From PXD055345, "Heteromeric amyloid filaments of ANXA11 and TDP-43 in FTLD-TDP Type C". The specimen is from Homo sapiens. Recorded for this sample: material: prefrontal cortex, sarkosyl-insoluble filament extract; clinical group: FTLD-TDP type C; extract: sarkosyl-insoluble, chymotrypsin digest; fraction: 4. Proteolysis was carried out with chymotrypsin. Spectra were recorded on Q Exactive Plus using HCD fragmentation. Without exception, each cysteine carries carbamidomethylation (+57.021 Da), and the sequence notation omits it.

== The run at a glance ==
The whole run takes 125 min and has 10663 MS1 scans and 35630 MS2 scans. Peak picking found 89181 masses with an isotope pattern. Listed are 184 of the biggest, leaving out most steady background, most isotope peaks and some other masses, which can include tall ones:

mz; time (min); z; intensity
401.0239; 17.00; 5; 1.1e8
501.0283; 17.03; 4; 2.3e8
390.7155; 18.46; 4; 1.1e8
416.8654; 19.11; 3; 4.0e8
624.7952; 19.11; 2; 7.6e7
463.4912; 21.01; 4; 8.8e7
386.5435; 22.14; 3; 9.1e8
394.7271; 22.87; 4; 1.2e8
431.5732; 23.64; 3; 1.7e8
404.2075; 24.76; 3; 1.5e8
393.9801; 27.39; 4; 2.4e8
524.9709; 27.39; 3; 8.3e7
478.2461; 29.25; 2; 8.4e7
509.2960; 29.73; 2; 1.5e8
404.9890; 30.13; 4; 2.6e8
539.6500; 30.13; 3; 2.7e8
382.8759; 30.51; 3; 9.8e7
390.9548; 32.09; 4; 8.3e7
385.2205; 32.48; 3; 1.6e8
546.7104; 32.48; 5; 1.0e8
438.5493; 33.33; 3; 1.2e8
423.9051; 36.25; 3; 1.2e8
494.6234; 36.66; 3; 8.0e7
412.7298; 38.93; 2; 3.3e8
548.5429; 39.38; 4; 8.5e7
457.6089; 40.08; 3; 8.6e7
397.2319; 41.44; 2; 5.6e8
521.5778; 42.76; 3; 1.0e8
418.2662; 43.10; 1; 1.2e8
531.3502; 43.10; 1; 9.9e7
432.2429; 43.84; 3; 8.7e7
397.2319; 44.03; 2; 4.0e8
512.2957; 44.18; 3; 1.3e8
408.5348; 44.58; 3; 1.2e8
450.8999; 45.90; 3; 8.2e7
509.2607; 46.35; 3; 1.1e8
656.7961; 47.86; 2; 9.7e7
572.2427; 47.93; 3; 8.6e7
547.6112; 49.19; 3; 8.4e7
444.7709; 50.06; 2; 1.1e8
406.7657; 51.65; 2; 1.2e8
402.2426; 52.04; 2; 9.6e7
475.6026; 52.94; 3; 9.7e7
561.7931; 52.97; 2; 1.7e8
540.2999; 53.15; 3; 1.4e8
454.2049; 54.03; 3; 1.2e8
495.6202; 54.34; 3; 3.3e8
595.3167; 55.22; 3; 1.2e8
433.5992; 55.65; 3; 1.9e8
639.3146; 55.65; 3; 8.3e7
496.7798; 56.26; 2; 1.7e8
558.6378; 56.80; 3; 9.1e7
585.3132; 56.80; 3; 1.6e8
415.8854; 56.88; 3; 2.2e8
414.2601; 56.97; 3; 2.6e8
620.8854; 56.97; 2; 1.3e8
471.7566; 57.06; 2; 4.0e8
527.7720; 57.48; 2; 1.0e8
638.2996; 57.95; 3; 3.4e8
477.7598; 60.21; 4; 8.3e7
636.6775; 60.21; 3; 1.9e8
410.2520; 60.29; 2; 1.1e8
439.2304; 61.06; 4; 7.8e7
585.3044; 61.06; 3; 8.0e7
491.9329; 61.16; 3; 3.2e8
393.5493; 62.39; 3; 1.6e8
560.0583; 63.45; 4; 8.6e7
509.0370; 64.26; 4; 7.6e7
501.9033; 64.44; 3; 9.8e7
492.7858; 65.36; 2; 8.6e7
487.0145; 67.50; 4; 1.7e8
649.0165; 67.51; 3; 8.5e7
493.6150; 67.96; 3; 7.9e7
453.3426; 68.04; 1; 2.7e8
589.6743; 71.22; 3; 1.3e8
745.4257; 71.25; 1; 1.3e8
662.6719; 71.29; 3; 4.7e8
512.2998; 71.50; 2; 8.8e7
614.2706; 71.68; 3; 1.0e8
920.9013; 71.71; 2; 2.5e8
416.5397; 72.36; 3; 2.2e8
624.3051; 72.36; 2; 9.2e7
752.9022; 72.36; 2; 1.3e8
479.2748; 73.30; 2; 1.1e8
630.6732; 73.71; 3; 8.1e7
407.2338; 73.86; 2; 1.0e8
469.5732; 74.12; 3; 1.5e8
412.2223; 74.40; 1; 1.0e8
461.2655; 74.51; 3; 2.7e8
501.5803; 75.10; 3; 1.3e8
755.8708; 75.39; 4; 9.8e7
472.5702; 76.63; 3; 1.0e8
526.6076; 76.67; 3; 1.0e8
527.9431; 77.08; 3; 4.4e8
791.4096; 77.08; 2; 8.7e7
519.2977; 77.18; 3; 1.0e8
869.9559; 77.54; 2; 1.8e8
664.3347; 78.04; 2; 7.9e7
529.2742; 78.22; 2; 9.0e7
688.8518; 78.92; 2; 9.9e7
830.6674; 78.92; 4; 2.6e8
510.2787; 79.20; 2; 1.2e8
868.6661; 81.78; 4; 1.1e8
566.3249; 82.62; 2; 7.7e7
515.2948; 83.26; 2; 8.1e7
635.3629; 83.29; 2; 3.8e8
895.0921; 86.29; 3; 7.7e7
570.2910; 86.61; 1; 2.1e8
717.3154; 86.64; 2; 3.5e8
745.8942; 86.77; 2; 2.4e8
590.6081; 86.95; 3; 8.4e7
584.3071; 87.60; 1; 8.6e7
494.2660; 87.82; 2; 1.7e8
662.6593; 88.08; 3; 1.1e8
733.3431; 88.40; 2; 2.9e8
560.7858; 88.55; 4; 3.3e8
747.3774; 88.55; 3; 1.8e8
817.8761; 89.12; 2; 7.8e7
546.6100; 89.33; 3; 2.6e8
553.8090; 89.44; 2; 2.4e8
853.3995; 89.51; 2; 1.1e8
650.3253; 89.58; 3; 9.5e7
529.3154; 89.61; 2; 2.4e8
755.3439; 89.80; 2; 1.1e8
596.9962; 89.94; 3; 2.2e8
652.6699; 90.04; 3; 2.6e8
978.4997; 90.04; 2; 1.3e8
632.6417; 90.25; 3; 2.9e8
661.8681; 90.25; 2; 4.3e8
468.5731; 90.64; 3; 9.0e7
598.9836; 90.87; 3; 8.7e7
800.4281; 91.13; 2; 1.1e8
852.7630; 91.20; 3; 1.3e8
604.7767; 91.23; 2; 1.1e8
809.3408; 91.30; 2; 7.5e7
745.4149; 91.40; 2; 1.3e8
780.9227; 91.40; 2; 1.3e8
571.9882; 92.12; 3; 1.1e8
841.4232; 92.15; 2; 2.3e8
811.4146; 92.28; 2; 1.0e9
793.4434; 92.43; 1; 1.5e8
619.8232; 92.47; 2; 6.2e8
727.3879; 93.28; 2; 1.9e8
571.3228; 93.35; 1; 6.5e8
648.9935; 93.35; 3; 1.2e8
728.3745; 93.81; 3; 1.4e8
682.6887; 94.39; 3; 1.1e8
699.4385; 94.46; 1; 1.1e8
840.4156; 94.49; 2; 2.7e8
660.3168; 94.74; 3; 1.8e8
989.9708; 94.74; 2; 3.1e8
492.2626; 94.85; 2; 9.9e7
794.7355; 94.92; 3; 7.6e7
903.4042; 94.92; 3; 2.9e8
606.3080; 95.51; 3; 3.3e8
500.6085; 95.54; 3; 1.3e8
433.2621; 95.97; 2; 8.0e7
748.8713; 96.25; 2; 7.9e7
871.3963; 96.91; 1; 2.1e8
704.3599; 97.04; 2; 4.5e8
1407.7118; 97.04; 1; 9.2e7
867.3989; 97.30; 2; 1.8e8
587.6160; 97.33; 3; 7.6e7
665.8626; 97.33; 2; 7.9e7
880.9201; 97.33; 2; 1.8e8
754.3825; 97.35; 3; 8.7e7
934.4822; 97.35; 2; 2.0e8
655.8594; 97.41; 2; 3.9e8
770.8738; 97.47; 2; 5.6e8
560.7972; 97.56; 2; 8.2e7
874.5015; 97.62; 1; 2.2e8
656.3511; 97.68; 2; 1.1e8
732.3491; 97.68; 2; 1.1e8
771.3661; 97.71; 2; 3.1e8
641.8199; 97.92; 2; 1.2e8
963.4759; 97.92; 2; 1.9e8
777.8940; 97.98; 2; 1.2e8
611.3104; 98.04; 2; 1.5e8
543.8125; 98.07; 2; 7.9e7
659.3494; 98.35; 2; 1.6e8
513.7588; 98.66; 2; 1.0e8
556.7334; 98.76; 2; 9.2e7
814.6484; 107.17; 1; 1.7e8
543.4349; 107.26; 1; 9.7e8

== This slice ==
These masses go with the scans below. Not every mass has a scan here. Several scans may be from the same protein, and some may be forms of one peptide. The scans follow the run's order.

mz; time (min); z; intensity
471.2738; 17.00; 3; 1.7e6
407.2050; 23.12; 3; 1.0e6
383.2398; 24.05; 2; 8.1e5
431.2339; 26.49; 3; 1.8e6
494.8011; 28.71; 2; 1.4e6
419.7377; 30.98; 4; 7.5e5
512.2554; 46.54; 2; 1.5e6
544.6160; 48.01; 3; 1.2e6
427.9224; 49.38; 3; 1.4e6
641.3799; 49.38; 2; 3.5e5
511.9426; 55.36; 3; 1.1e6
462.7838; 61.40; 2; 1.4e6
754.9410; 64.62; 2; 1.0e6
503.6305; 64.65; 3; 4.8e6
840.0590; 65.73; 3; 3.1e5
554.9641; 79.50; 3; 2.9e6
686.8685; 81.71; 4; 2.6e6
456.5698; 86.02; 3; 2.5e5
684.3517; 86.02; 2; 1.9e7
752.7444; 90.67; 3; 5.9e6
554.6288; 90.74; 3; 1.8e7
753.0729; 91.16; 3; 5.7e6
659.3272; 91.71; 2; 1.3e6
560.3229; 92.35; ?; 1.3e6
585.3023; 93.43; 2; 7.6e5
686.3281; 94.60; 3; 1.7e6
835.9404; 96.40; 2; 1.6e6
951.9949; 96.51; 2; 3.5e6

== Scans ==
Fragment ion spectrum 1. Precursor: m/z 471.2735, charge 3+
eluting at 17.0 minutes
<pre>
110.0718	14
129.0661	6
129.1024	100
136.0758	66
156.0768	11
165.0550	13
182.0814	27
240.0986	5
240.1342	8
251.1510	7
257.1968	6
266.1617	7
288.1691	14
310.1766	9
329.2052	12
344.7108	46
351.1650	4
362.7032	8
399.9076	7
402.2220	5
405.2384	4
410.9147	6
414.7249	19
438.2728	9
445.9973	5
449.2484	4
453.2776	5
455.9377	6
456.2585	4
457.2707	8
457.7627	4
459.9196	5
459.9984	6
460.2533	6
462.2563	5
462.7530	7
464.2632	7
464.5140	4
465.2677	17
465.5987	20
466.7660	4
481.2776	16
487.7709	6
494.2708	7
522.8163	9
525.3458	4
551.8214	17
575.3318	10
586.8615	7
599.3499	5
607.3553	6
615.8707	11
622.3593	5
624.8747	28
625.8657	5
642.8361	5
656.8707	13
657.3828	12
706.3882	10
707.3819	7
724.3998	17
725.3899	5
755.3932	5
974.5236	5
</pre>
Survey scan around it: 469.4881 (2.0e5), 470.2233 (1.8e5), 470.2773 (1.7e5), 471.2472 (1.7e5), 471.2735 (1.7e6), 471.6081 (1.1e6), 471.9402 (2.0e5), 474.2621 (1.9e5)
Assignments:
- 136.0758: imm. Y
- 344.7108: y5²⁺
- 182.0814: y1
- 465.5987: precursor-NH3³⁺
- 724.3998: b6
- 465.2677: precursor-H2O³⁺
- 551.8214: b9²⁺
- 481.2776: b4
- 288.1691: y4²⁺
- 110.0718: imm. H
- 615.8707: b10²⁺
- 706.3882: b6-H2O
- 575.3318: y4
- 522.8163: y8²⁺
- 438.2728: y3
- 310.1766: y2
- 457.2707: y7-H2O²⁺
- 362.7032: b6²⁺
- 586.8615: y9²⁺
- 494.2708: int(KDLH)
- 251.1510: int(LH)
- 266.1617: int(HK)
- 607.3553: b10-NH3²⁺
- 487.7709: b8²⁺
- 257.1968: int(KK)
- 240.0986: b2
- 402.2220: y6²⁺
- 457.7627: y7-NH3²⁺
- 351.1650: b3-NH3
Suggested sequence: [Gln->pyro-Glu]-QQKIKDLHKKY 99%
Source protein: Ubiquitin thioesterase OTUB1 (OTUB1, Q96FW1)

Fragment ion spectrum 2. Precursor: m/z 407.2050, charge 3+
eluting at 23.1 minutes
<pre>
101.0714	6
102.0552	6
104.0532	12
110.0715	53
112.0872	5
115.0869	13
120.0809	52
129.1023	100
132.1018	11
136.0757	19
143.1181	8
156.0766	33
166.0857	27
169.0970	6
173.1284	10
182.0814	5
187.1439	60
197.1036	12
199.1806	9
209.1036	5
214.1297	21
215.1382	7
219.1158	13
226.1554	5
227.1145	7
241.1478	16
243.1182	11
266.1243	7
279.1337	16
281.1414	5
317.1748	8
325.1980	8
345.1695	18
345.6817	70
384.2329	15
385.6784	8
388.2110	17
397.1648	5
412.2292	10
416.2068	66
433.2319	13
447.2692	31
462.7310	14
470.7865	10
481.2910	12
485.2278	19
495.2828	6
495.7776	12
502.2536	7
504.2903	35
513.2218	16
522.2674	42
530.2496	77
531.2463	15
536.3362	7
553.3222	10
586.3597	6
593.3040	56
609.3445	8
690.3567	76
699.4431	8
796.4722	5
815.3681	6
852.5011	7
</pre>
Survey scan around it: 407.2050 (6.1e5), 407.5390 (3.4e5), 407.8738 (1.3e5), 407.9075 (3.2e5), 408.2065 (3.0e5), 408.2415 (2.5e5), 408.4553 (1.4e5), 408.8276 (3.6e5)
Assignments:
- 530.2496: b5
- 690.3567: y6
- 345.6817: y6²⁺
- 416.2068: b4
- 593.3040: y5
- 522.2674: y4
- 214.1297: b2
- 136.0757: imm. Y
- 345.1695: b3
- 388.2110: a4
- 279.1337: y2
- 513.2218: b5-NH3
- 462.7310: b9-NH3²⁺
- 197.1036: b2-NH3
- 104.0532: imm. M
- 412.2292: int(PARS)
- 317.1748: a3
- 325.1980: int(PAR)
- 502.2536: a5
- 169.0970: int(PA)
- 112.0872: imm. R-NH3
- 182.0814: y1
Suggested sequence: GRMANPARSPY 99%
Source protein: D-beta-hydroxybutyrate dehydrogenase, mitochondrial (BDH1, Q02338)

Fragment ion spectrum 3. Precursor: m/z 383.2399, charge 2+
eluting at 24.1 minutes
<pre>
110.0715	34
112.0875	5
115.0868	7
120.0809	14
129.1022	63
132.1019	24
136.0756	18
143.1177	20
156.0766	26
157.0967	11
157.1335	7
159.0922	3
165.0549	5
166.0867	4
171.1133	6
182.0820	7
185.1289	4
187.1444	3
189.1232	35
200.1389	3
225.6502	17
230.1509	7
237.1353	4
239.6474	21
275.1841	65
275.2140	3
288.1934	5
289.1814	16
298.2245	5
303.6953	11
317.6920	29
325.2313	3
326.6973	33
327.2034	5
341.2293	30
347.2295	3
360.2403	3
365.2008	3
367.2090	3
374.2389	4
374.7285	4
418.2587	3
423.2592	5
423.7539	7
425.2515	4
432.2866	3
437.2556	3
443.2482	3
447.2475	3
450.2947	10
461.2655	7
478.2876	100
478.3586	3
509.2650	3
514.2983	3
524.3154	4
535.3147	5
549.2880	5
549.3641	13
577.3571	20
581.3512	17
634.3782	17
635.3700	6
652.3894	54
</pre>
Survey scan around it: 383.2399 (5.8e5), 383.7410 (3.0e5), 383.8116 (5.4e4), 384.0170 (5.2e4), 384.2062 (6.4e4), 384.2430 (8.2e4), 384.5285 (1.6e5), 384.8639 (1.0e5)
Assignments:
- 478.2876: b4
- 129.1022: int(VG-CO)
- 652.3894: y6
- 189.1232: y2
- 110.0715: imm. H
- 326.6973: y6²⁺
- 341.2293: b3
- 317.6920: b6²⁺
- 132.1019: y1
- 239.6474: b4²⁺
- 577.3571: b5
- 634.3782: b6
- 581.3512: y5
- 289.1814: b5²⁺
- 549.3641: a5
- 157.0967: int(VG)
- 450.2947: a4
- 157.1335: a2
- 461.2655: b4-NH3
- 171.1133: y2-H2O
- 288.1934: y3
- 112.0875: imm. R-NH3
- 374.2389: precursor-H2O²⁺
- 425.2515: y4
- 237.1353: int(HV)
- 185.1289: b2
- 374.7285: precursor-NH3²⁺
Suggested sequence: LARHVGL 99%
Source protein: 3-ketoacyl-CoA thiolase, mitochondrial (ACAA2, P42765)

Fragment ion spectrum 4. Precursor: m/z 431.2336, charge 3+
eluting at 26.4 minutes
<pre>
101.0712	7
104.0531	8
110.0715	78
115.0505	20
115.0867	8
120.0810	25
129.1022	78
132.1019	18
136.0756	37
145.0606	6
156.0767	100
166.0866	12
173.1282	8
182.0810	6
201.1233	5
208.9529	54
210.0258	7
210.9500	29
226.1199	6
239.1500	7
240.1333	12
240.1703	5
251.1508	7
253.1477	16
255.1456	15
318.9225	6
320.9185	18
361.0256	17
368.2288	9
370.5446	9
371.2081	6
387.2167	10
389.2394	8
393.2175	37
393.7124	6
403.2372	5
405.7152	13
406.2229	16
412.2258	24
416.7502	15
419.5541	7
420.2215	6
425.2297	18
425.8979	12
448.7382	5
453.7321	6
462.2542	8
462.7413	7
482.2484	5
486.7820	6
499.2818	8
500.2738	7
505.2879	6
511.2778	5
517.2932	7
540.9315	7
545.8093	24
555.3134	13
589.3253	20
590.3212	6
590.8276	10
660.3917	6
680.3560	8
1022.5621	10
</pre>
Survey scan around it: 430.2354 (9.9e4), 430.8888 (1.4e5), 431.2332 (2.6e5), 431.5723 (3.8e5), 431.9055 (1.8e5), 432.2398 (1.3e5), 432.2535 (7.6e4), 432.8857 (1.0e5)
Assignments:
- 156.0767: y1
- 110.0715: imm. H
- 393.2175: y11³⁺
- 545.8093: y10²⁺
- 412.2258: y12³⁺
- 115.0505: b2
- 589.3253: y11²⁺
- 425.2297: precursor-H2O³⁺
- 253.1477: y4²⁺
- 255.1456: y2
- 368.2288: y3
- 517.2932: y9²⁺
- 453.7321: b10-H2O²⁺
- 505.2879: y4
Suggested sequence: GGSGSRITAHLVH 99%
Source protein: 3-ketoacyl-CoA thiolase, mitochondrial (ACAA2, P42765)

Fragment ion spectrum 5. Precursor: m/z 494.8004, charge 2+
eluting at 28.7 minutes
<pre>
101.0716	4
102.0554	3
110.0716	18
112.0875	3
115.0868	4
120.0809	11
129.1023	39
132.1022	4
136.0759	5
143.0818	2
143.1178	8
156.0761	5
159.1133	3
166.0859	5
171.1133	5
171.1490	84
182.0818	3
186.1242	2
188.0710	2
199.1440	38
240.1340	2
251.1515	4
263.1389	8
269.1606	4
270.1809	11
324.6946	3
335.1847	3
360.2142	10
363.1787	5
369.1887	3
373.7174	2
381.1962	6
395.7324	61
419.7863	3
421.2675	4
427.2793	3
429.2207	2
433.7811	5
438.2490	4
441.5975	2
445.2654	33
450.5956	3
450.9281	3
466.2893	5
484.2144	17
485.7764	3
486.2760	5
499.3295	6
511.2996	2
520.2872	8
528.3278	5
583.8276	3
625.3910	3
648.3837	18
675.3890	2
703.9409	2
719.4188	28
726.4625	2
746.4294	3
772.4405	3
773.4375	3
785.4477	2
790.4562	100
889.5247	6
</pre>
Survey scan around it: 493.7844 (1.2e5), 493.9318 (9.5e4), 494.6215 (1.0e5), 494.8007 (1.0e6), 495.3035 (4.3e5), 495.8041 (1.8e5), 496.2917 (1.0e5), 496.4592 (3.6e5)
Assignments:
- 790.4562: y7
- 171.1490: a2
- 395.7324: y7²⁺
- 199.1440: b2
- 445.2654: y8²⁺
- 719.4188: y6
- 648.3837: y5
- 270.1809: b3
- 120.0809: imm. F
- 360.2142: y6²⁺
- 263.1389: y2
- 143.1178: int(VA-CO)
- 520.2872: y4
- 889.5247: y8
- 171.1133: int(VA)
- 166.0859: y1
- 115.0868: int(AA-CO)
- 427.2793: int(AAKR)
- 112.0875: imm. R-NH3
- 772.4405: y7-H2O
- 324.6946: y5²⁺
- 143.0818: int(AA)
- 726.4625: b7
Suggested sequence: VVAAKRTPF 99%
Source protein: 3-ketoacyl-CoA thiolase, mitochondrial (ACAA2, P42765)

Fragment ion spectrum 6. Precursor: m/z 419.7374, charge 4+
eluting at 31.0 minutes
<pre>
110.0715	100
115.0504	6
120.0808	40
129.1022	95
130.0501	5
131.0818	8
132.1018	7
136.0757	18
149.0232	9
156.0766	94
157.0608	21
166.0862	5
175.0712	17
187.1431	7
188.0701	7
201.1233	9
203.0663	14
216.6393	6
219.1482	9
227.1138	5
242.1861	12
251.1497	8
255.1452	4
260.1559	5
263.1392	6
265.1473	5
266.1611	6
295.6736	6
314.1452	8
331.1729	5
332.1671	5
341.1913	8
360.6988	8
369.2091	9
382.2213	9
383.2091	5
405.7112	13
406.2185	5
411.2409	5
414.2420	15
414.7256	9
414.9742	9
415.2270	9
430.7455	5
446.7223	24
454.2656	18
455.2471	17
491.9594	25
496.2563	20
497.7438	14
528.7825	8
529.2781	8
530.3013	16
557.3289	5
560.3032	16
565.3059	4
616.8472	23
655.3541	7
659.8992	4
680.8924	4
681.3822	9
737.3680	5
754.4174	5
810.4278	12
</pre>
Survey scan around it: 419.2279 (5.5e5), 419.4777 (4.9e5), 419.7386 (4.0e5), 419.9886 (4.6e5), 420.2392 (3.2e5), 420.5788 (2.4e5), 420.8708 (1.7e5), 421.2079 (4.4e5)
Assignments:
- 110.0715: imm. H
- 156.0766: y1
- 491.9594: y13³⁺
- 446.7223: y8²⁺
- 616.8472: y11²⁺
- 496.2563: y9²⁺
- 454.2656: y12³⁺
- 175.0712: a2
- 530.3013: y14³⁺
- 560.3032: y10²⁺
- 203.0663: b2
- 242.1861: int(LK)
- 201.1233: int(IS)
- 251.1497: int(HI)
- 314.1452: y3
- 360.6988: y6²⁺
- 227.1138: y2
- 557.3289: b5
- 331.1729: y9³⁺
- 680.8924: y12²⁺
Suggested sequence: SDLKIKVGDRHISAH 99%
Source protein: Rabankyrin-5 (ANKFY1, Q9P2R3)

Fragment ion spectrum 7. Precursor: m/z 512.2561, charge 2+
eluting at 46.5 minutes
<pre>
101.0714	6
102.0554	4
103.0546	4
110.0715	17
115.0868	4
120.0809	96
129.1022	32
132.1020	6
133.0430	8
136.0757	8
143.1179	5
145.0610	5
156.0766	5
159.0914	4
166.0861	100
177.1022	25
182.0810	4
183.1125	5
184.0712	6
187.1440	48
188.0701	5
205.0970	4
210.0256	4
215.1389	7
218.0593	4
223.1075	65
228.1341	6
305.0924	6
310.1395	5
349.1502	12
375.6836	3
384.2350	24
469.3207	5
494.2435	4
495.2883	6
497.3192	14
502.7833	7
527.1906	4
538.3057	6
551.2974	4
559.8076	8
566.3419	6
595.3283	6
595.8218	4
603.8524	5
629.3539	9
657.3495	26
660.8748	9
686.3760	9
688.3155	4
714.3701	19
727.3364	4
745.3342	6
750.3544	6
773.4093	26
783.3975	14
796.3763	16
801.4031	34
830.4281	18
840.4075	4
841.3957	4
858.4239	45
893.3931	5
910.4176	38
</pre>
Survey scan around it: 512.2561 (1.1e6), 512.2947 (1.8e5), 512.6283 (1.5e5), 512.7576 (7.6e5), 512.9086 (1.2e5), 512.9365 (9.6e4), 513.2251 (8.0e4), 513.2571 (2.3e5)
Assignments:
- 166.0861: y1
- 120.0809: imm. F
- 223.1075: y2
- 858.4239: b8
- 910.4176: y8
- 801.4031: b7
- 657.3495: b5
- 773.4093: a7
- 384.2350: b3
- 714.3701: b6
- 830.4281: a8
- 796.3763: y7
- 497.3192: b4
- 783.3975: b7-H2O
- 349.1502: y4-H2O
- 629.3539: a5
- 686.3760: a6
- 133.0430: imm. C(cam)
- 305.0924: int(CGS)
- 228.1341: b2
- 310.1395: y3
- 469.3207: a4
- 145.0610: int(GS)
- 893.3931: y8-NH3
- 218.0593: int(CG)
- 840.4075: b8-H2O
- 841.3957: b8-NH3
- 527.1906: y5
- 205.0970: y2-H2O
Suggested sequence: INRLCGSGF 99%
Source protein: 3-ketoacyl-CoA thiolase, mitochondrial (ACAA2, P42765)

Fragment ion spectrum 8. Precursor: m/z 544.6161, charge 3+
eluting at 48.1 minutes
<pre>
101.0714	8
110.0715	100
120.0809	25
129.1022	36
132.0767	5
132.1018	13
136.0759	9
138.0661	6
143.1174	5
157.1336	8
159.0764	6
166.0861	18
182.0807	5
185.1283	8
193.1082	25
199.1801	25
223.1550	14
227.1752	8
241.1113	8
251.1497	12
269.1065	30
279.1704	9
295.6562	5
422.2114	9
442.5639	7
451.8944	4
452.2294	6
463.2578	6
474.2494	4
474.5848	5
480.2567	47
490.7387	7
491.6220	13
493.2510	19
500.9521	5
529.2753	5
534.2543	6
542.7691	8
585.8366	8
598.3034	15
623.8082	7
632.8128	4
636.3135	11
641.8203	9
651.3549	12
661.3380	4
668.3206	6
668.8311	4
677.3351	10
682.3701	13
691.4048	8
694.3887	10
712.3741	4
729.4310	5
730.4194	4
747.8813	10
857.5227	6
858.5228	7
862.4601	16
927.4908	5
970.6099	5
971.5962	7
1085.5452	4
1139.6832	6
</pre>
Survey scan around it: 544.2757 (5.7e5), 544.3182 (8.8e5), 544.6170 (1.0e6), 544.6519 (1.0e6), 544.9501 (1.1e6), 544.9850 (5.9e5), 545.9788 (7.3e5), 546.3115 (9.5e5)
Assignments:
- 110.0715: imm. H
- 269.1065: b2
- 120.0809: imm. F
- 166.0861: y1
- 598.3034: b10²⁺
- 682.3701: y12²⁺
- 747.8813: y13²⁺
- 677.3351: b12²⁺
- 279.1704: y2
- 641.8203: b11²⁺
- 101.0714: imm. Q
- 241.1113: a2
- 490.7387: b8²⁺
- 534.2543: b9²⁺
- 668.8311: b12-NH3²⁺
- 632.8128: b11-H2O²⁺
Suggested sequence: HMAIQRQDSKSALF 99%
Source protein: Rabankyrin-5 (ANKFY1, Q9P2R3)

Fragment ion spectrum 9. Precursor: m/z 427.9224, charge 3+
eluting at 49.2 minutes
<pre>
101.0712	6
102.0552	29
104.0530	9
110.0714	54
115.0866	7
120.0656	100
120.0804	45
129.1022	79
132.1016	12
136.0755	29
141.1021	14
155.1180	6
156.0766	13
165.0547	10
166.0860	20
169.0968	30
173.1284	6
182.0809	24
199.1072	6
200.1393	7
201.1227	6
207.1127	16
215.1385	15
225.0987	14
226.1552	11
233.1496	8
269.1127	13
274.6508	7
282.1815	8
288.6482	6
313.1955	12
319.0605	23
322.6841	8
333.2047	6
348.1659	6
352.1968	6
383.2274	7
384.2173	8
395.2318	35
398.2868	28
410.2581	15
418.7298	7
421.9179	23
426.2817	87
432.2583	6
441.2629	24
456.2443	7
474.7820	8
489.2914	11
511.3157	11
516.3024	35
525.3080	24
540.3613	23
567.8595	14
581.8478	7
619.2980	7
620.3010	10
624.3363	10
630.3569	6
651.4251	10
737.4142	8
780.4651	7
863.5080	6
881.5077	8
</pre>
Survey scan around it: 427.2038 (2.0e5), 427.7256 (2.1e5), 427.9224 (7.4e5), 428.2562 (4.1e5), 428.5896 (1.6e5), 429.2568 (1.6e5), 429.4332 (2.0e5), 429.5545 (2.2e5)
Assignments:
- 120.0656: y1
- 426.2817: b4
- 120.0804: b2-NH3²⁺
- 516.3024: b10-H2O²⁺
- 169.0968: int(PA)
- 102.0552: y1-H2O
- 398.2868: a4
- 441.2629: b8²⁺
- 525.3080: b10²⁺
- 421.9179: precursor-H2O³⁺
- 215.1385: y2-H2O
- 141.1021: int(PA-CO)
- 313.1955: b3
- 226.1552: int(PK)
- 651.4251: b6
- 624.3363: int(PKETPA)
- 881.5077: b8
- 233.1496: y2
- 282.1815: int(PAL)
- 383.2274: y4-H2O
- 780.4651: b7
- 456.2443: int(PKET)
- 581.8478: b11²⁺
- 432.2583: b8-H2O²⁺
- 863.5080: b8-H2O
- 199.1072: int(TP)
Suggested sequence: RVGIPKETPALT 99%
Source protein: 3-ketoacyl-CoA thiolase, mitochondrial (ACAA2, P42765)

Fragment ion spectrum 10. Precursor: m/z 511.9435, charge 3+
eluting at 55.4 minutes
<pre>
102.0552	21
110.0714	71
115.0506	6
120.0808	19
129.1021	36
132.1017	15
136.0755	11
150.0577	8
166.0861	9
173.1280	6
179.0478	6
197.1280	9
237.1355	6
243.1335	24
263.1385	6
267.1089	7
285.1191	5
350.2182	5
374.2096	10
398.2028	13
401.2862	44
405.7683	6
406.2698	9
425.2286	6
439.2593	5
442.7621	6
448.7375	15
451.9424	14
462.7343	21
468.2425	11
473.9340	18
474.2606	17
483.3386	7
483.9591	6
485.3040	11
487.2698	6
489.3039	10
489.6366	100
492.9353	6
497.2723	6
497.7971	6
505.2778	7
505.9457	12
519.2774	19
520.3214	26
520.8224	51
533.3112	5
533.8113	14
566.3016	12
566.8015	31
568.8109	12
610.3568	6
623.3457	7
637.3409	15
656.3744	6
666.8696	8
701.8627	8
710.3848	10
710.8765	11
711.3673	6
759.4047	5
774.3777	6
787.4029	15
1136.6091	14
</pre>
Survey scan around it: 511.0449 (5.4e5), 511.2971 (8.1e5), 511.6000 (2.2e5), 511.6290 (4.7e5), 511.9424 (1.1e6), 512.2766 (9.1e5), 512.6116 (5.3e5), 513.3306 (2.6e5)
Compared with scan 4, the neutral mass is about 242.13 Da heavier. Recurring here: that scan's b2. Shifted by that mass, divided by the ion's charge: that scan's y1 to 398.2028 (y3 here), y2 to 497.2723 (y4 here), y3 to 610.3568 (y5 here), y4²⁺ to 374.2096 (y6²⁺ here), y10²⁺ to 666.8696 (y12²⁺ here).
Assignments:
- 110.0714: imm. H
- 243.1335: y2-H2O
- 102.0552: imm. E
- 462.7343: b10²⁺
- 519.2774: b11²⁺
- 637.3409: b13²⁺
- 787.4029: b9
- 132.1017: y1
- 1136.6091: b12
- 398.2028: y3
- 568.8109: b12²⁺
- 374.2096: y6²⁺
- 710.3848: y13²⁺
- 666.8696: y12²⁺
- 701.8627: b14²⁺
- 492.9353: y14³⁺
- 610.3568: y5
- 497.2723: y4
- 115.0506: b2
- 350.2182: int(HLV)
- 759.4047: a9
Suggested sequence: GGSGSRITAHLVHEL 99%
Source protein: 3-ketoacyl-CoA thiolase, mitochondrial (ACAA2, P42765)

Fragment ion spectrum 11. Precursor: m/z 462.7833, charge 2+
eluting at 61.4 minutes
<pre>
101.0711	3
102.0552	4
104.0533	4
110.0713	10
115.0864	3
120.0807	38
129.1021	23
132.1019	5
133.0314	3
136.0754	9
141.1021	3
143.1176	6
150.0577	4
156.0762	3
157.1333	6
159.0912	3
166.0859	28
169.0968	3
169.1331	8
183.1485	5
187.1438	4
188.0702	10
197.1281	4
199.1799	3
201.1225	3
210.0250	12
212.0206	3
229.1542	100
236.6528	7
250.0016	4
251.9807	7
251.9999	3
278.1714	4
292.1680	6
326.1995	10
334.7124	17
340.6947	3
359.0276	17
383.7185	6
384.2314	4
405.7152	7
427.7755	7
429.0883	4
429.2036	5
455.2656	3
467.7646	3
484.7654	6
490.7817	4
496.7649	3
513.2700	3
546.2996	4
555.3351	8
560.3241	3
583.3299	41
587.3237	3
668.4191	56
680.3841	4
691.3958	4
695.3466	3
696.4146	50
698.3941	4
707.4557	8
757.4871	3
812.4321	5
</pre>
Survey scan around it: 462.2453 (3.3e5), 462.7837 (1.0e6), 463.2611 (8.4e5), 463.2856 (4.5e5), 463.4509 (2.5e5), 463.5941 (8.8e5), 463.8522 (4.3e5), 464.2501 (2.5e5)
Assignments:
- 229.1542: y2
- 668.4191: a6
- 696.4146: b6
- 583.3299: b5
- 555.3351: a5
- 157.1333: a2
- 292.1680: b5²⁺
- 132.1019: y1
- 384.2314: int(IRN)
- 101.0711: imm. Q
Suggested sequence: AIRNQLPL 70%; alternatively RINAQLPL 5%
More than one sequence is compatible with the scan.
Source protein: Rabankyrin-5 (ANKFY1, Q9P2R3), if the peptide is right

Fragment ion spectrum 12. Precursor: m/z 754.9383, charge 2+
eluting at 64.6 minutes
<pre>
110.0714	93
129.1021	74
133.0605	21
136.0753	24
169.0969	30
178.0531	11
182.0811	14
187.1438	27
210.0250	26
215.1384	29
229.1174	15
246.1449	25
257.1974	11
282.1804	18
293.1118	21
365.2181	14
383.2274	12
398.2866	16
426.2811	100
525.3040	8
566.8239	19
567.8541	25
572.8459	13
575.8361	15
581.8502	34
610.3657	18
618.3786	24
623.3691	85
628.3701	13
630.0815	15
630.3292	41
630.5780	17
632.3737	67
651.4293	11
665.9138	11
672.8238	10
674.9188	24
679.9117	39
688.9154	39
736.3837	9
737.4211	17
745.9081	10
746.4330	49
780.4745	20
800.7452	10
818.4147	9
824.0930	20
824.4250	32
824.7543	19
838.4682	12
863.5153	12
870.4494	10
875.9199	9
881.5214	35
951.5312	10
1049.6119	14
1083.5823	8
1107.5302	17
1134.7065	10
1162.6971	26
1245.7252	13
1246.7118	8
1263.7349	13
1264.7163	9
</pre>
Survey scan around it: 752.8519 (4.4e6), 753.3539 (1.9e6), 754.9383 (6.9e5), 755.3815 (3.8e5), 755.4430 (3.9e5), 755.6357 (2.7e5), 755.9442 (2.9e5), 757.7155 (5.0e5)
Relative to scan 9, the neutral mass is about 227.12 Da heavier. Recurring here: scan 9's b4, b6, b7, b8, b10²⁺ and b11²⁺.
Assignments:
- 426.2811: b4
- 623.3691: b12-H2O²⁺
- 632.3737: b12²⁺
- 746.4330: precursor-NH3²⁺
- 679.9117: b13-H2O²⁺
- 688.9154: b13²⁺
- 881.5214: b8
- 581.8502: b11²⁺
- 169.0969: int(PA)
- 215.1384: int(LT)
- 187.1438: int(LT-CO)
- 1162.6971: b11
- 246.1449: y2
- 133.0605: y1
- 780.4745: b7
- 282.1804: int(PAL)
- 398.2866: a4
- 229.1174: y2-NH3
- 1049.6119: b10
- 1263.7349: b12
- 1245.7252: b12-H2O
- 628.3701: y6
- 572.8459: b11-H2O²⁺
- 863.5153: b8-H2O
- 383.2274: int(TPAL)
- 651.4293: b6
- 1246.7118: b12-NH3
- 525.3040: b10²⁺
Suggested sequence: RVGIPKETPALTIN 90%
Source protein: 3-ketoacyl-CoA thiolase, mitochondrial (ACAA2, P42765)

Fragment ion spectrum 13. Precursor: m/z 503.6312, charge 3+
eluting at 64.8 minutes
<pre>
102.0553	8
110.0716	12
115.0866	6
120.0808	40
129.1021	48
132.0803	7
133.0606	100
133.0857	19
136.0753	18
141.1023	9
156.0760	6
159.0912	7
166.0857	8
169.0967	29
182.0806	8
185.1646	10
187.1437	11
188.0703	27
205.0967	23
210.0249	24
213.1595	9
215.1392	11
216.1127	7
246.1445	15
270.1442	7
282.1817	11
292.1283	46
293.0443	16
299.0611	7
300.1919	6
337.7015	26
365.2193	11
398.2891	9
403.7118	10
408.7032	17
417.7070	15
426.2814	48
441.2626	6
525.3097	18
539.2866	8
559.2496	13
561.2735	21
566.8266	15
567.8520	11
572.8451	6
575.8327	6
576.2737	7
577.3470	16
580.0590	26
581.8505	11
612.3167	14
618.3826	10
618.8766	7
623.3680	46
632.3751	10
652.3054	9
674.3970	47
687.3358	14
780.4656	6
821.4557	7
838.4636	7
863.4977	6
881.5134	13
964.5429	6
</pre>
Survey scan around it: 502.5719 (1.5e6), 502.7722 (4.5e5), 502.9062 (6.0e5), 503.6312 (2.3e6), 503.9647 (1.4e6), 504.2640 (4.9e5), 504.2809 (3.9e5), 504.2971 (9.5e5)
Same neutral mass as scan 12, at another charge and at about the same time. Recurring here: that scan's b4, b7, b8, b10²⁺, b11²⁺, b12²⁺, y1 and y2.
Assignments:
- 133.0606: y1
- 426.2814: b4
- 623.3680: b12-H2O²⁺
- 120.0808: b2-NH3²⁺
- 525.3097: b10²⁺
- 246.1445: y2
- 881.5134: b8
- 581.8505: b11²⁺
- 282.1817: int(PAL)
- 632.3751: b12²⁺
- 398.2891: a4
- 102.0553: imm. E
- 270.1442: int(TPA)
- 780.4656: b7
- 572.8451: b11-H2O²⁺
- 441.2626: b8²⁺
Suggested sequence: RVGIPKETPALTIN 99%
Source protein: 3-ketoacyl-CoA thiolase, mitochondrial (ACAA2, P42765)

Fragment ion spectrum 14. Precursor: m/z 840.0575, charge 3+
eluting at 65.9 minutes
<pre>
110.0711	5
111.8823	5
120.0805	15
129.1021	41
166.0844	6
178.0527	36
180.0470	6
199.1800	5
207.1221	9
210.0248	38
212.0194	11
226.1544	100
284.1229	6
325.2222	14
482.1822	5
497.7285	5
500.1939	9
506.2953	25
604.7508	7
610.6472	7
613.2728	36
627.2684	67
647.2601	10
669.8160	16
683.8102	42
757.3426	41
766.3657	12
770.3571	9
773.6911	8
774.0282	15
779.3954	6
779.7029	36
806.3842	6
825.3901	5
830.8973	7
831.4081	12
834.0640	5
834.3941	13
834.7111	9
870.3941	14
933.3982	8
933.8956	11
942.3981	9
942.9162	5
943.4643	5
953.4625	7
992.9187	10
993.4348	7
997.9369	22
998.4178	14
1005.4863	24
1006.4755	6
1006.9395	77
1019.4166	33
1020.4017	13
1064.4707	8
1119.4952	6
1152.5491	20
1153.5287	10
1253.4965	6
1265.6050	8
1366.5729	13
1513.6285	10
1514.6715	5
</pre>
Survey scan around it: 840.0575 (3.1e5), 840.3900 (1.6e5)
Assignments:
- 226.1544: int(PK)
- 1006.9395: b19²⁺
- 627.2684: b12²⁺
- 683.8102: b13²⁺
- 757.3426: b14²⁺
- 1019.4166: b10
- 506.2953: y4
- 1005.4863: y9
- 997.9369: b19-H2O²⁺
- 1152.5491: y10
- 120.0805: imm. F
- 870.3941: b16²⁺
- 325.2222: int(PKV)
- 998.4178: b19-NH3²⁺
- 834.3941: precursor-H2O³⁺ isotope
- 933.8956: b18-NH3²⁺
- 500.1939: int(PEGSE)
- 779.3954: y7
- 284.1229: int(PEG)
- 834.0640: precursor-H2O³⁺
- 110.0711: imm. H
Suggested sequence: MDRGEGGTTNPHIFPEGSEPKVY 90%
Source protein: Ubiquitin thioesterase OTUB1 (OTUB1, Q96FW1)

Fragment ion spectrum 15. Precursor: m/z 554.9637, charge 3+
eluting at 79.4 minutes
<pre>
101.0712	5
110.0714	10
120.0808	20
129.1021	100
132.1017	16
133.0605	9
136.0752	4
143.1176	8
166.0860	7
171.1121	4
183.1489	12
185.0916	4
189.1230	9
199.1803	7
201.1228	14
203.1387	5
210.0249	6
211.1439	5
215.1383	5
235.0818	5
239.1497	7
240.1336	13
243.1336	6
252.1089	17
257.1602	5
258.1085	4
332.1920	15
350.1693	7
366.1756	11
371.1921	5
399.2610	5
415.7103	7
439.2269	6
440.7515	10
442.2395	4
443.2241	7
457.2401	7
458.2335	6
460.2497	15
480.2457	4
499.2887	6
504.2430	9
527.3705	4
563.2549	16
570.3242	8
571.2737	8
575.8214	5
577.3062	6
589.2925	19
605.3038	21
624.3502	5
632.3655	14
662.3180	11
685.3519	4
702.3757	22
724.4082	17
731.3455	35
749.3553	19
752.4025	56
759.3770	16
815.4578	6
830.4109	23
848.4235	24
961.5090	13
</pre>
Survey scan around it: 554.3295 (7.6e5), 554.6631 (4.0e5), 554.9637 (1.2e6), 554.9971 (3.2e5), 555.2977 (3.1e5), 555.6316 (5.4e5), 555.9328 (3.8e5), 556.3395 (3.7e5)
Assignments:
- 731.3455: b7-H2O
- 848.4235: b8
- 830.4109: b8-H2O
- 702.3757: y6
- 589.2925: y5
- 749.3553: b7
- 252.1089: b2
- 563.2549: b5
- 332.1920: y3
- 460.2497: y4
- 961.5090: b9
- 662.3180: b6
- 366.1756: b7-H2O²⁺
- 110.0714: imm. H
- 133.0605: y1
- 457.2401: int(EQKA)
- 415.7103: b8-H2O²⁺
- 443.2241: y4-NH3
- 815.4578: y7
- 499.2887: int(LEQK)
- 235.0818: b2-NH3
- 371.1921: int(LEQ)
- 101.0712: imm. Q
- 399.2610: int(VSVI)
- 442.2395: y4-H2O
- 685.3519: y6-NH3
Suggested sequence: NHPDVVSVILEQKAN 99%
Source protein: Rabankyrin-5 (ANKFY1, Q9P2R3)

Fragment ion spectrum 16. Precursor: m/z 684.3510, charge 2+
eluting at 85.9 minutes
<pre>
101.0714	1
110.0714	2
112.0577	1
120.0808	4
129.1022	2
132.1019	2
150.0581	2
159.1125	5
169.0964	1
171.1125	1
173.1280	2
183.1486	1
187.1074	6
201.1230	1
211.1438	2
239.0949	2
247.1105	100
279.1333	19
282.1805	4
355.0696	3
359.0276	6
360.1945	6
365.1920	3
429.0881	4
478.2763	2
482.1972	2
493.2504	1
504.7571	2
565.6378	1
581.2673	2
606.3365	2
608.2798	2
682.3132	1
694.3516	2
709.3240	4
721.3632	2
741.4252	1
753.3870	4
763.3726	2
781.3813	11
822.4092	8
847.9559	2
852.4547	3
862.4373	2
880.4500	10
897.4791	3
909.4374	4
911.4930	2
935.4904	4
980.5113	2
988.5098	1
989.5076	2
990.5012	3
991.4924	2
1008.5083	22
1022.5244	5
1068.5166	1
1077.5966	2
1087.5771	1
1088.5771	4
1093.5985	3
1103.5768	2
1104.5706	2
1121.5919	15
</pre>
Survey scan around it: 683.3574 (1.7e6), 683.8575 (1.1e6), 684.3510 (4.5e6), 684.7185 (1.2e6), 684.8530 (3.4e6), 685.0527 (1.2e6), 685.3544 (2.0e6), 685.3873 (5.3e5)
Assignments:
- 247.1105: y2
- 1008.5083: b9
- 1121.5919: b10
- 781.3813: b7
- 880.4500: b8
- 360.1945: y3
- 187.1074: b2
- 159.1125: a2
- 282.1805: b3-H2O
- 753.3870: a7
- 1093.5985: a10
- 990.5012: b9-H2O
- 365.1920: int(QHV)
- 852.4547: a8
- 862.4373: b8-H2O
- 1104.5706: b10-NH3
- 478.2763: int(HVQL)
- 1103.5768: b10-H2O
- 504.7571: b9²⁺
- 110.0714: imm. H
- 763.3726: b7-H2O
- 211.1438: int(LP)
- 980.5113: a9
- 150.0581: y1
- 482.1972: int(TDQH)
- 173.1280: int(SL-CO)
- 201.1230: int(SL)
- 1068.5166: y9
- 183.1486: int(LP-CO)
- 169.0964: b2-H2O
- 493.2504: int(QHVQ)
- 101.0714: imm. Q
Suggested sequence: VSLTDQHVQLPM 99%
Source protein: 3-ketoacyl-CoA thiolase, mitochondrial (ACAA2, P42765)

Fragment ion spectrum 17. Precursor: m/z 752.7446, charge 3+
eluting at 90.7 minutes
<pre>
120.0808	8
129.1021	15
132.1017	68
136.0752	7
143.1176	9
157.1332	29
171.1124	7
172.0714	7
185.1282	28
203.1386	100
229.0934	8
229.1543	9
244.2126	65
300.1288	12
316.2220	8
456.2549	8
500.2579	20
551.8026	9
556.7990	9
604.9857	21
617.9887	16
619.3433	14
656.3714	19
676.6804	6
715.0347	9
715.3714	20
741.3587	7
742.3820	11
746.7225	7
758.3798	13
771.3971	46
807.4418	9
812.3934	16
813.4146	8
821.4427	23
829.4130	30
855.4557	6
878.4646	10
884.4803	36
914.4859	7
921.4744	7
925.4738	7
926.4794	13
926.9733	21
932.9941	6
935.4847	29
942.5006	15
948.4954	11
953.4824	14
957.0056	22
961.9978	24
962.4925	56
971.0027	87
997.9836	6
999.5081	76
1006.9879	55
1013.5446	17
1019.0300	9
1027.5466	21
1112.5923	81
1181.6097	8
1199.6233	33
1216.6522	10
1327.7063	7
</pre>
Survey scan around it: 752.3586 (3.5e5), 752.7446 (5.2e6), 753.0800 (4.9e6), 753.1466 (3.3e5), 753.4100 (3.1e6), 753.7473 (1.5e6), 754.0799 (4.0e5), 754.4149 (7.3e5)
Assignments:
- 203.1386: y2
- 971.0027: b19²⁺
- 1112.5923: b10
- 999.5081: b9
- 132.1017: y1
- 962.4925: b19-NH3²⁺
- 771.3971: b7
- 884.4803: b8
- 1199.6233: b11
- 935.4847: b18²⁺
- 185.1282: y2-H2O
- 961.9978: b19-H2O²⁺
- 821.4427: b15²⁺
- 926.9733: b18-NH3²⁺
- 1027.5466: b20²⁺
- 500.2579: b9²⁺
- 656.3714: b6
- 926.4794: b18-H2O²⁺
- 300.1288: int(NGGA)
- 878.4646: b16²⁺
- 143.1176: a2
- 1019.0300: b20-NH3²⁺
- 556.7990: b10²⁺
- 229.0934: int(NGG)
- 1181.6097: b11-H2O
- 316.2220: y3
- 456.2549: b4
- 171.1124: b2
- 172.0714: int(NG)
Suggested sequence: AVERSLDLDISKTNVNGGAIAL 99%
Source protein: 3-ketoacyl-CoA thiolase, mitochondrial (ACAA2, P42765)

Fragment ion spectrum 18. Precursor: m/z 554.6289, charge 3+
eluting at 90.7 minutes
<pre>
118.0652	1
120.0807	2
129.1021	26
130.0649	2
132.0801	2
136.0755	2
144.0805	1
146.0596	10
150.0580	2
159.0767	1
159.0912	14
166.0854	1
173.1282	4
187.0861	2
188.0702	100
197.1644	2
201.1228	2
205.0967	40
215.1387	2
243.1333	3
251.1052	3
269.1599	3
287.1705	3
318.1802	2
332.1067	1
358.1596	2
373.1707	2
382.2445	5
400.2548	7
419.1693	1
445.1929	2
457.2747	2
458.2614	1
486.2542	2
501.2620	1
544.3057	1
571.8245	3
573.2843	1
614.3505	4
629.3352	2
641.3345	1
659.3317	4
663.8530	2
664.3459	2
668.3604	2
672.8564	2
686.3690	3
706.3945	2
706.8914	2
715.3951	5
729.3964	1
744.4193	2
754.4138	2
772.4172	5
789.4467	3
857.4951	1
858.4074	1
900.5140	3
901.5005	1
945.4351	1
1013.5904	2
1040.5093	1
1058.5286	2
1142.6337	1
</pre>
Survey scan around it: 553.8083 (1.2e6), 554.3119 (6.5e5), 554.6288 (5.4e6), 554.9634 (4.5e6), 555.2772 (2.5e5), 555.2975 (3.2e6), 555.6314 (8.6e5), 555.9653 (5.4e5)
Assignments:
- 205.0967: y1
- 159.0912: imm. W
- 400.2548: b4
- 772.4172: b8
- 382.2445: b4-H2O
- 659.3317: b7
- 900.5140: b9
- 571.8245: b11²⁺
- 269.1599: b3-H2O
- 287.1705: b3
- 629.3352: b12²⁺
- 663.8530: b13-H2O²⁺
- 486.2542: int(KLED)
- 672.8564: b13²⁺
- 318.1802: y2
- 457.2747: b5
- 187.0861: y1-H2O
- 754.4138: b8-H2O
- 1013.5904: b10
- 358.1596: int(LED)
- 664.3459: b13-NH3²⁺
- 445.1929: int(LEDS)
- 373.1707: int(LGSD)
- 744.4193: a8
- 1142.6337: b11
- 729.3964: b14²⁺
- 544.3057: b6
- 159.0767: b2
- 332.1067: int(EDS)
Suggested sequence: GTKLGSDIKLEDSLW 99%
Source protein: 3-ketoacyl-CoA thiolase, mitochondrial (ACAA2, P42765)

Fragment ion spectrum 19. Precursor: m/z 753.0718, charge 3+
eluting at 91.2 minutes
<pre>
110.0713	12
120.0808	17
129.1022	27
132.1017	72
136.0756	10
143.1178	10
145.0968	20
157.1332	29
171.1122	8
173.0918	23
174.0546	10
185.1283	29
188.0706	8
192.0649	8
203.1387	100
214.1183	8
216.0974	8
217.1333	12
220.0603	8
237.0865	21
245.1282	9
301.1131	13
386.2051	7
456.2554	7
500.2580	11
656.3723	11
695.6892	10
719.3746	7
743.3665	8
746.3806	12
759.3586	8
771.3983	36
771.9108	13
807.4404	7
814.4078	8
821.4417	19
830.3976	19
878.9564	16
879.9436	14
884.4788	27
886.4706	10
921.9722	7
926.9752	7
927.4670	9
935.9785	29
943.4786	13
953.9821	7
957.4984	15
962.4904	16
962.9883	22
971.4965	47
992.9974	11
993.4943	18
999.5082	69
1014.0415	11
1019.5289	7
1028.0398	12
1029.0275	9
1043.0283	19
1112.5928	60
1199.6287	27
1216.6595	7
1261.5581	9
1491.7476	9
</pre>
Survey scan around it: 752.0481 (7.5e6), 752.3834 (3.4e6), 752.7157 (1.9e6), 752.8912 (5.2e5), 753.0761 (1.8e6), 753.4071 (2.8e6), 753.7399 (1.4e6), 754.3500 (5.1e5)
Relative to scan 17, the neutral mass is about 0.98 Da heavier. Recurring here: that scan's b8, b9, b9²⁺, b10, b11, b15²⁺, y1 and y2. Moved by the same mass, divided by the ion's charge: scan 17's b16²⁺ to 878.9564, b18²⁺ to 935.9785, b19²⁺ to 971.4965, b20²⁺ to 1028.0398.
Assignments:
- 203.1387: y2
- 132.1017: y1
- 999.5082: b9
- 1112.5928: b10
- 971.4965: b19²⁺
- 771.3983: b7
- 185.1283: y2-H2O
- 935.9785: b18²⁺
- 1199.6287: b11
- 884.4788: b8
- 962.9883: b19-NH3²⁺
- 821.4417: b15²⁺
- 878.9564: b16²⁺
- 962.4904: b19-H2O²⁺
- 771.9108: b14²⁺
- 301.1131: int(N[Deamidated]GGA)
- 1028.0398: b20²⁺
- 656.3723: b6
- 500.2580: b9²⁺
- 143.1178: a2
- 927.4670: b18-NH3²⁺
- 171.1122: b2
- 216.0974: int(TN)
- 214.1183: int(NV)
- 926.9752: b18-H2O²⁺
- 456.2554: b4
- 386.2051: b7²⁺
- 1019.5289: b20-NH3²⁺
Suggested sequence: AVERSLDLDISKTNVN[Deamidated]GGAIAL 99%
Source protein: 3-ketoacyl-CoA thiolase, mitochondrial (ACAA2, P42765)

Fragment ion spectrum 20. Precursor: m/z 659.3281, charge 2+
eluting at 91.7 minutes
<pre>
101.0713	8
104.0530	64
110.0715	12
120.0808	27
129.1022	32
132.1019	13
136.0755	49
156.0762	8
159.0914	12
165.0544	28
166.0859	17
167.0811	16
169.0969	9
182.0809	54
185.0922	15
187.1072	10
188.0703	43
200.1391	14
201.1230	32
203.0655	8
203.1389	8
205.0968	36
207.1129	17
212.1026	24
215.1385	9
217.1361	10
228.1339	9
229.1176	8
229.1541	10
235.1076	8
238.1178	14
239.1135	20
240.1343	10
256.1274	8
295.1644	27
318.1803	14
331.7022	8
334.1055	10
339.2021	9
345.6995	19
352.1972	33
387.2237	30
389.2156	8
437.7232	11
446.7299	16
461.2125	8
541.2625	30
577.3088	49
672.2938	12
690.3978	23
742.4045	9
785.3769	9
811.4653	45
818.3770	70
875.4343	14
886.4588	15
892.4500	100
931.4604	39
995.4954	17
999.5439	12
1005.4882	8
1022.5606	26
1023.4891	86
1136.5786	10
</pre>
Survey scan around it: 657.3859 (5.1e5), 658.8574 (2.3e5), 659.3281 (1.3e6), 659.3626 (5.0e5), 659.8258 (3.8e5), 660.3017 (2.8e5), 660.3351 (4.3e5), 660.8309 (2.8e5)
Assignments:
- 892.4500: b9
- 1023.4891: b10
- 104.0530: imm. M
- 182.0809: y1
- 577.3088: b6
- 136.0755: imm. Y
- 352.1972: b3
- 201.1230: int(IS)
- 541.2625: int(PGAISD)
- 295.1644: y2
- 690.3978: b7
- 239.1135: b2
- 345.6995: b7²⁺
- 995.4954: a10
- 446.7299: b9²⁺
- 110.0715: imm. H
- 437.7232: b9-H2O²⁺
- 334.1055: int(SDM)
- 1136.5786: b11
- 339.2021: int(LPGA)
- 203.0655: int(SD)
- 1005.4882: b10-H2O
- 389.2156: b8²⁺
Suggested sequence: THLPGAISDMIY 99%
Source protein: D-beta-hydroxybutyrate dehydrogenase, mitochondrial (BDH1, Q02338)

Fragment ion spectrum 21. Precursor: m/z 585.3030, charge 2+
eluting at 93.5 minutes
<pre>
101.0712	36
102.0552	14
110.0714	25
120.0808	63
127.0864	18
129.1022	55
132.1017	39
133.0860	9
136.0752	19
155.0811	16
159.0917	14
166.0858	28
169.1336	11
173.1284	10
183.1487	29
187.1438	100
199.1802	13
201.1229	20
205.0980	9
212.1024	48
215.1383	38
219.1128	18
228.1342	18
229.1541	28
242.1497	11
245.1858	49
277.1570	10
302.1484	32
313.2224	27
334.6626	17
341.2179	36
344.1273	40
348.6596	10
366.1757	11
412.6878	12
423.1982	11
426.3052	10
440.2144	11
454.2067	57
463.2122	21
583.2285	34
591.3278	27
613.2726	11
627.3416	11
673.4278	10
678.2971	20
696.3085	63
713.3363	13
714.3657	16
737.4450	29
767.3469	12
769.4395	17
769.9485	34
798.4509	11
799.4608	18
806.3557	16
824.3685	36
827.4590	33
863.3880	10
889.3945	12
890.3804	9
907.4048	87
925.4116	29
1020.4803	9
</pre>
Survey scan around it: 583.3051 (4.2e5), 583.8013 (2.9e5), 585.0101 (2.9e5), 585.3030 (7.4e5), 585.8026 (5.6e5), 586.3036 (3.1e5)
Assignments:
- 907.4048: b10-H2O
- 696.3085: b8
- 245.1858: y2
- 212.1024: b3
- 132.1017: y1
- 824.3685: b9
- 101.0712: imm. Q
- 583.2285: b7
- 925.4116: b10
- 678.2971: b8-H2O
- 127.0864: a2
- 155.0811: b2
- 806.3557: b9-H2O
- 366.1757: b5
- 423.1982: b6
- 613.2726: int(PGGCLQ)
- 1020.4803: b11-H2O
Suggested sequence: GPGPGGCLQTLL 99%
Source protein: Rabankyrin-5 (ANKFY1, Q9P2R3)

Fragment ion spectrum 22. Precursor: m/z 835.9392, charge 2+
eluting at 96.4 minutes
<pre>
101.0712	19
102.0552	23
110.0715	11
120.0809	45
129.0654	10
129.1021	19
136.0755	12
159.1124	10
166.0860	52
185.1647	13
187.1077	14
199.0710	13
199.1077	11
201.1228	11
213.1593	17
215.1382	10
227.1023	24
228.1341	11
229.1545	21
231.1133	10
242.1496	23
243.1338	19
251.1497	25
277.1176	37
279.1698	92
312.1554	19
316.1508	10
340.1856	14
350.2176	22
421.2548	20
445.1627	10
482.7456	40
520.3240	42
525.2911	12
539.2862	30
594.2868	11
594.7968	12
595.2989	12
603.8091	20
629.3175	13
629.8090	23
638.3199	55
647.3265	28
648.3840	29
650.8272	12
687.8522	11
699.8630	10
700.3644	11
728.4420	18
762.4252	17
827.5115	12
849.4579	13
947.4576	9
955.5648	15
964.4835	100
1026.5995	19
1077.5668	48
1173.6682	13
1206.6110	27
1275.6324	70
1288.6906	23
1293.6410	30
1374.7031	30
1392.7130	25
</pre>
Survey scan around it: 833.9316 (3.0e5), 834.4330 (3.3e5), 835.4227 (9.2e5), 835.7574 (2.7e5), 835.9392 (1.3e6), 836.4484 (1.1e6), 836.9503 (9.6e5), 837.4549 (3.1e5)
Assignments:
- 964.4835: b9
- 279.1698: y2
- 1275.6324: b12-H2O
- 638.3199: b12-H2O²⁺
- 166.0860: y1
- 1077.5668: b10
- 120.0809: imm. F
- 520.3240: b5
- 482.7456: b9²⁺
- 1293.6410: b12
- 1374.7031: b13-H2O
- 539.2862: b10²⁺
- 648.3840: b6
- 647.3265: b12²⁺
- 1206.6110: b11
- 251.1497: b2
- 1392.7130: b13
- 102.0552: imm. E
- 350.2176: b3
- 421.2548: b4
- 603.8091: b11²⁺
- 243.1338: int(IE)
- 101.0712: imm. Q
- 762.4252: b7
- 213.1593: int(VL)
- 187.1077: int(SV)
- 849.4579: b8
- 185.1647: int(VL-CO)
- 595.2989: b11-NH3²⁺
- 110.0715: imm. H
- 687.8522: b13-H2O²⁺
- 228.1341: int(VQ)
- 159.1124: int(SV-CO)
- 215.1382: int(IE-CO)
- 316.1508: int(SDI)
- 947.4576: b9-NH3
Suggested sequence: LHVAVQNSDIESVLF 99%
Source protein: Rabankyrin-5 (ANKFY1, Q9P2R3)

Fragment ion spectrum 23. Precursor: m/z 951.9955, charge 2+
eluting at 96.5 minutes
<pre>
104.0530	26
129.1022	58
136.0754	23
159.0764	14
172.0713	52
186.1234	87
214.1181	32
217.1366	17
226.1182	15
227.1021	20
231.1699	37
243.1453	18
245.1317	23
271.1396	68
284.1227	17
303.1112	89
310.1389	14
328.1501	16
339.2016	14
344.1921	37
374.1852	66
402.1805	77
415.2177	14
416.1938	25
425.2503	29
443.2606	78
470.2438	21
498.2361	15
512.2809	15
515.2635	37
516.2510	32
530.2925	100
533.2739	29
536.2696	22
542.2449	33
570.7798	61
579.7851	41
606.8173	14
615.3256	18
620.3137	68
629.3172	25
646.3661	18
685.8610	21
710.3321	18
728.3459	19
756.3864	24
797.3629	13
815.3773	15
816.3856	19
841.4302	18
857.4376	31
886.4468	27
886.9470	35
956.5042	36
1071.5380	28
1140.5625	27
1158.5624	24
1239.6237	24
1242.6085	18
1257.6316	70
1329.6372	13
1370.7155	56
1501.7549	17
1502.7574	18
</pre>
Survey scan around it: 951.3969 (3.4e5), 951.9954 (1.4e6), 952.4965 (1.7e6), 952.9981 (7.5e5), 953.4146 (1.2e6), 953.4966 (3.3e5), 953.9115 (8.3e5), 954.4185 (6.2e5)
Assignments:
- 530.2925: b6
- 303.1112: int(MGN)
- 186.1234: int(GK)
- 443.2606: b5
- 402.1805: int(MGNV)
- 1257.6316: b13
- 271.1396: int(GNV)
- 620.3137: b13-H2O²⁺
- 570.7798: b12-H2O²⁺
- 1370.7155: b14
- 172.0713: int(GN)
- 579.7851: b12²⁺
- 344.1921: b4
- 231.1699: y2
- 956.5042: b10
- 886.9470: b18²⁺ isotope
- 542.2449: int(PETVD)
- 214.1181: int(NV)
- 516.2510: y5-NH3
- 857.4376: b9
- 425.2503: b5-H2O
- 533.2739: y5
- 1071.5380: b11
- 886.4468: b18²⁺
- 104.0530: imm. M
- 629.3172: b13²⁺
- 416.1938: int(IMGN)
- 756.3864: b8
- 1158.5624: b12
- 1239.6237: b13-H2O
- 245.1317: int(IM)
- 536.2696: b11²⁺
- 470.2438: b10-NH3²⁺
- 685.8610: b14²⁺
- 227.1021: int(PE)
- 1502.7574: b15 isotope
- 217.1366: int(IM-CO)
- 1501.7549: b15
- 328.1501: int(PET)
- 512.2809: b6-H2O
- 310.1389: int(PET-H2O)
- 159.0764: b2
- 415.2177: int(DSVI)
Suggested sequence: SAGKVSPETVDSVIMGNVL 99%
Source protein: 3-ketoacyl-CoA thiolase, mitochondrial (ACAA2, P42765)

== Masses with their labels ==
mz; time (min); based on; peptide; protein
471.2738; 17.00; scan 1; [Gln->pyro-Glu]-QQKIKDLHKKY; OTUB1
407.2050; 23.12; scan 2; GRMANPARSPY; BDH1
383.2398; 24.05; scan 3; LARHVGL; ACAA2
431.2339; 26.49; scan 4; GGSGSRITAHLVH; ACAA2
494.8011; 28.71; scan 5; VVAAKRTPF; ACAA2
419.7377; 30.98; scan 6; SDLKIKVGDRHISAH; ANKFY1
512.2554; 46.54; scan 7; INRLCGSGF; ACAA2
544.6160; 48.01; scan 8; HMAIQRQDSKSALF; ANKFY1
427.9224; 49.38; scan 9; RVGIPKETPALT; ACAA2
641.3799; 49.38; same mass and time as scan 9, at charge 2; RVGIPKETPALT; ACAA2
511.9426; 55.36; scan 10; GGSGSRITAHLVHEL; ACAA2
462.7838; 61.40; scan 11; AIRNQLPL (uncertain); ANKFY1, if the peptide is right
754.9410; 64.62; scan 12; RVGIPKETPALTIN; ACAA2
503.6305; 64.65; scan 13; RVGIPKETPALTIN; ACAA2
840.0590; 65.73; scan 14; MDRGEGGTTNPHIFPEGSEPKVY; OTUB1
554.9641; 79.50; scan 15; NHPDVVSVILEQKAN; ANKFY1
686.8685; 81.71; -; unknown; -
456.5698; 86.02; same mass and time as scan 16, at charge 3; VSLTDQHVQLPM; ACAA2
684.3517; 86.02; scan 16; VSLTDQHVQLPM; ACAA2
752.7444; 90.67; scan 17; AVERSLDLDISKTNVNGGAIAL; ACAA2
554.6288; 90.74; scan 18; GTKLGSDIKLEDSLW; ACAA2
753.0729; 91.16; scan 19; AVERSLDLDISKTNVN[Deamidated]GGAIAL; ACAA2
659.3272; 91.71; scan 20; THLPGAISDMIY; BDH1
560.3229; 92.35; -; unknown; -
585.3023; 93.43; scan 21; GPGPGGCLQTLL; ANKFY1
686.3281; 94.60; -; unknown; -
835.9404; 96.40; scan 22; LHVAVQNSDIESVLF; ANKFY1
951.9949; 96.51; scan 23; SAGKVSPETVDSVIMGNVL; ACAA2

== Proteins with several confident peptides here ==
- Scans 1 and 14: 2 peptides of Ubiquitin thioesterase OTUB1 (OTUB1, Q96FW1). These scans cover residues 69-79 and 236-258 of its 271 residues.
- Scans 2 and 20: 2 peptides of D-beta-hydroxybutyrate dehydrogenase, mitochondrial (BDH1, Q02338). These scans cover residues 198-208 and 330-341 of its 343 residues.
- Scans 3, 4, 5, 7, 9, 10, 12, 13, 16, 17, 18, 19 and 23: 11 peptides of 3-ketoacyl-CoA thiolase, mitochondrial (ACAA2, P42765). These scans cover residues 9-17, 42-60, 69-96, 135-161, 329-350 and 355-369 of its 397 residues.
- Scans 6, 8, 15, 21 and 22: 5 peptides of Rabankyrin-5 (ANKFY1, Q9P2R3). These scans cover residues 68-82, 554-568, 627-640, 718-729 and 875-889 of its 1169 residues. Scan 11 may belong here too.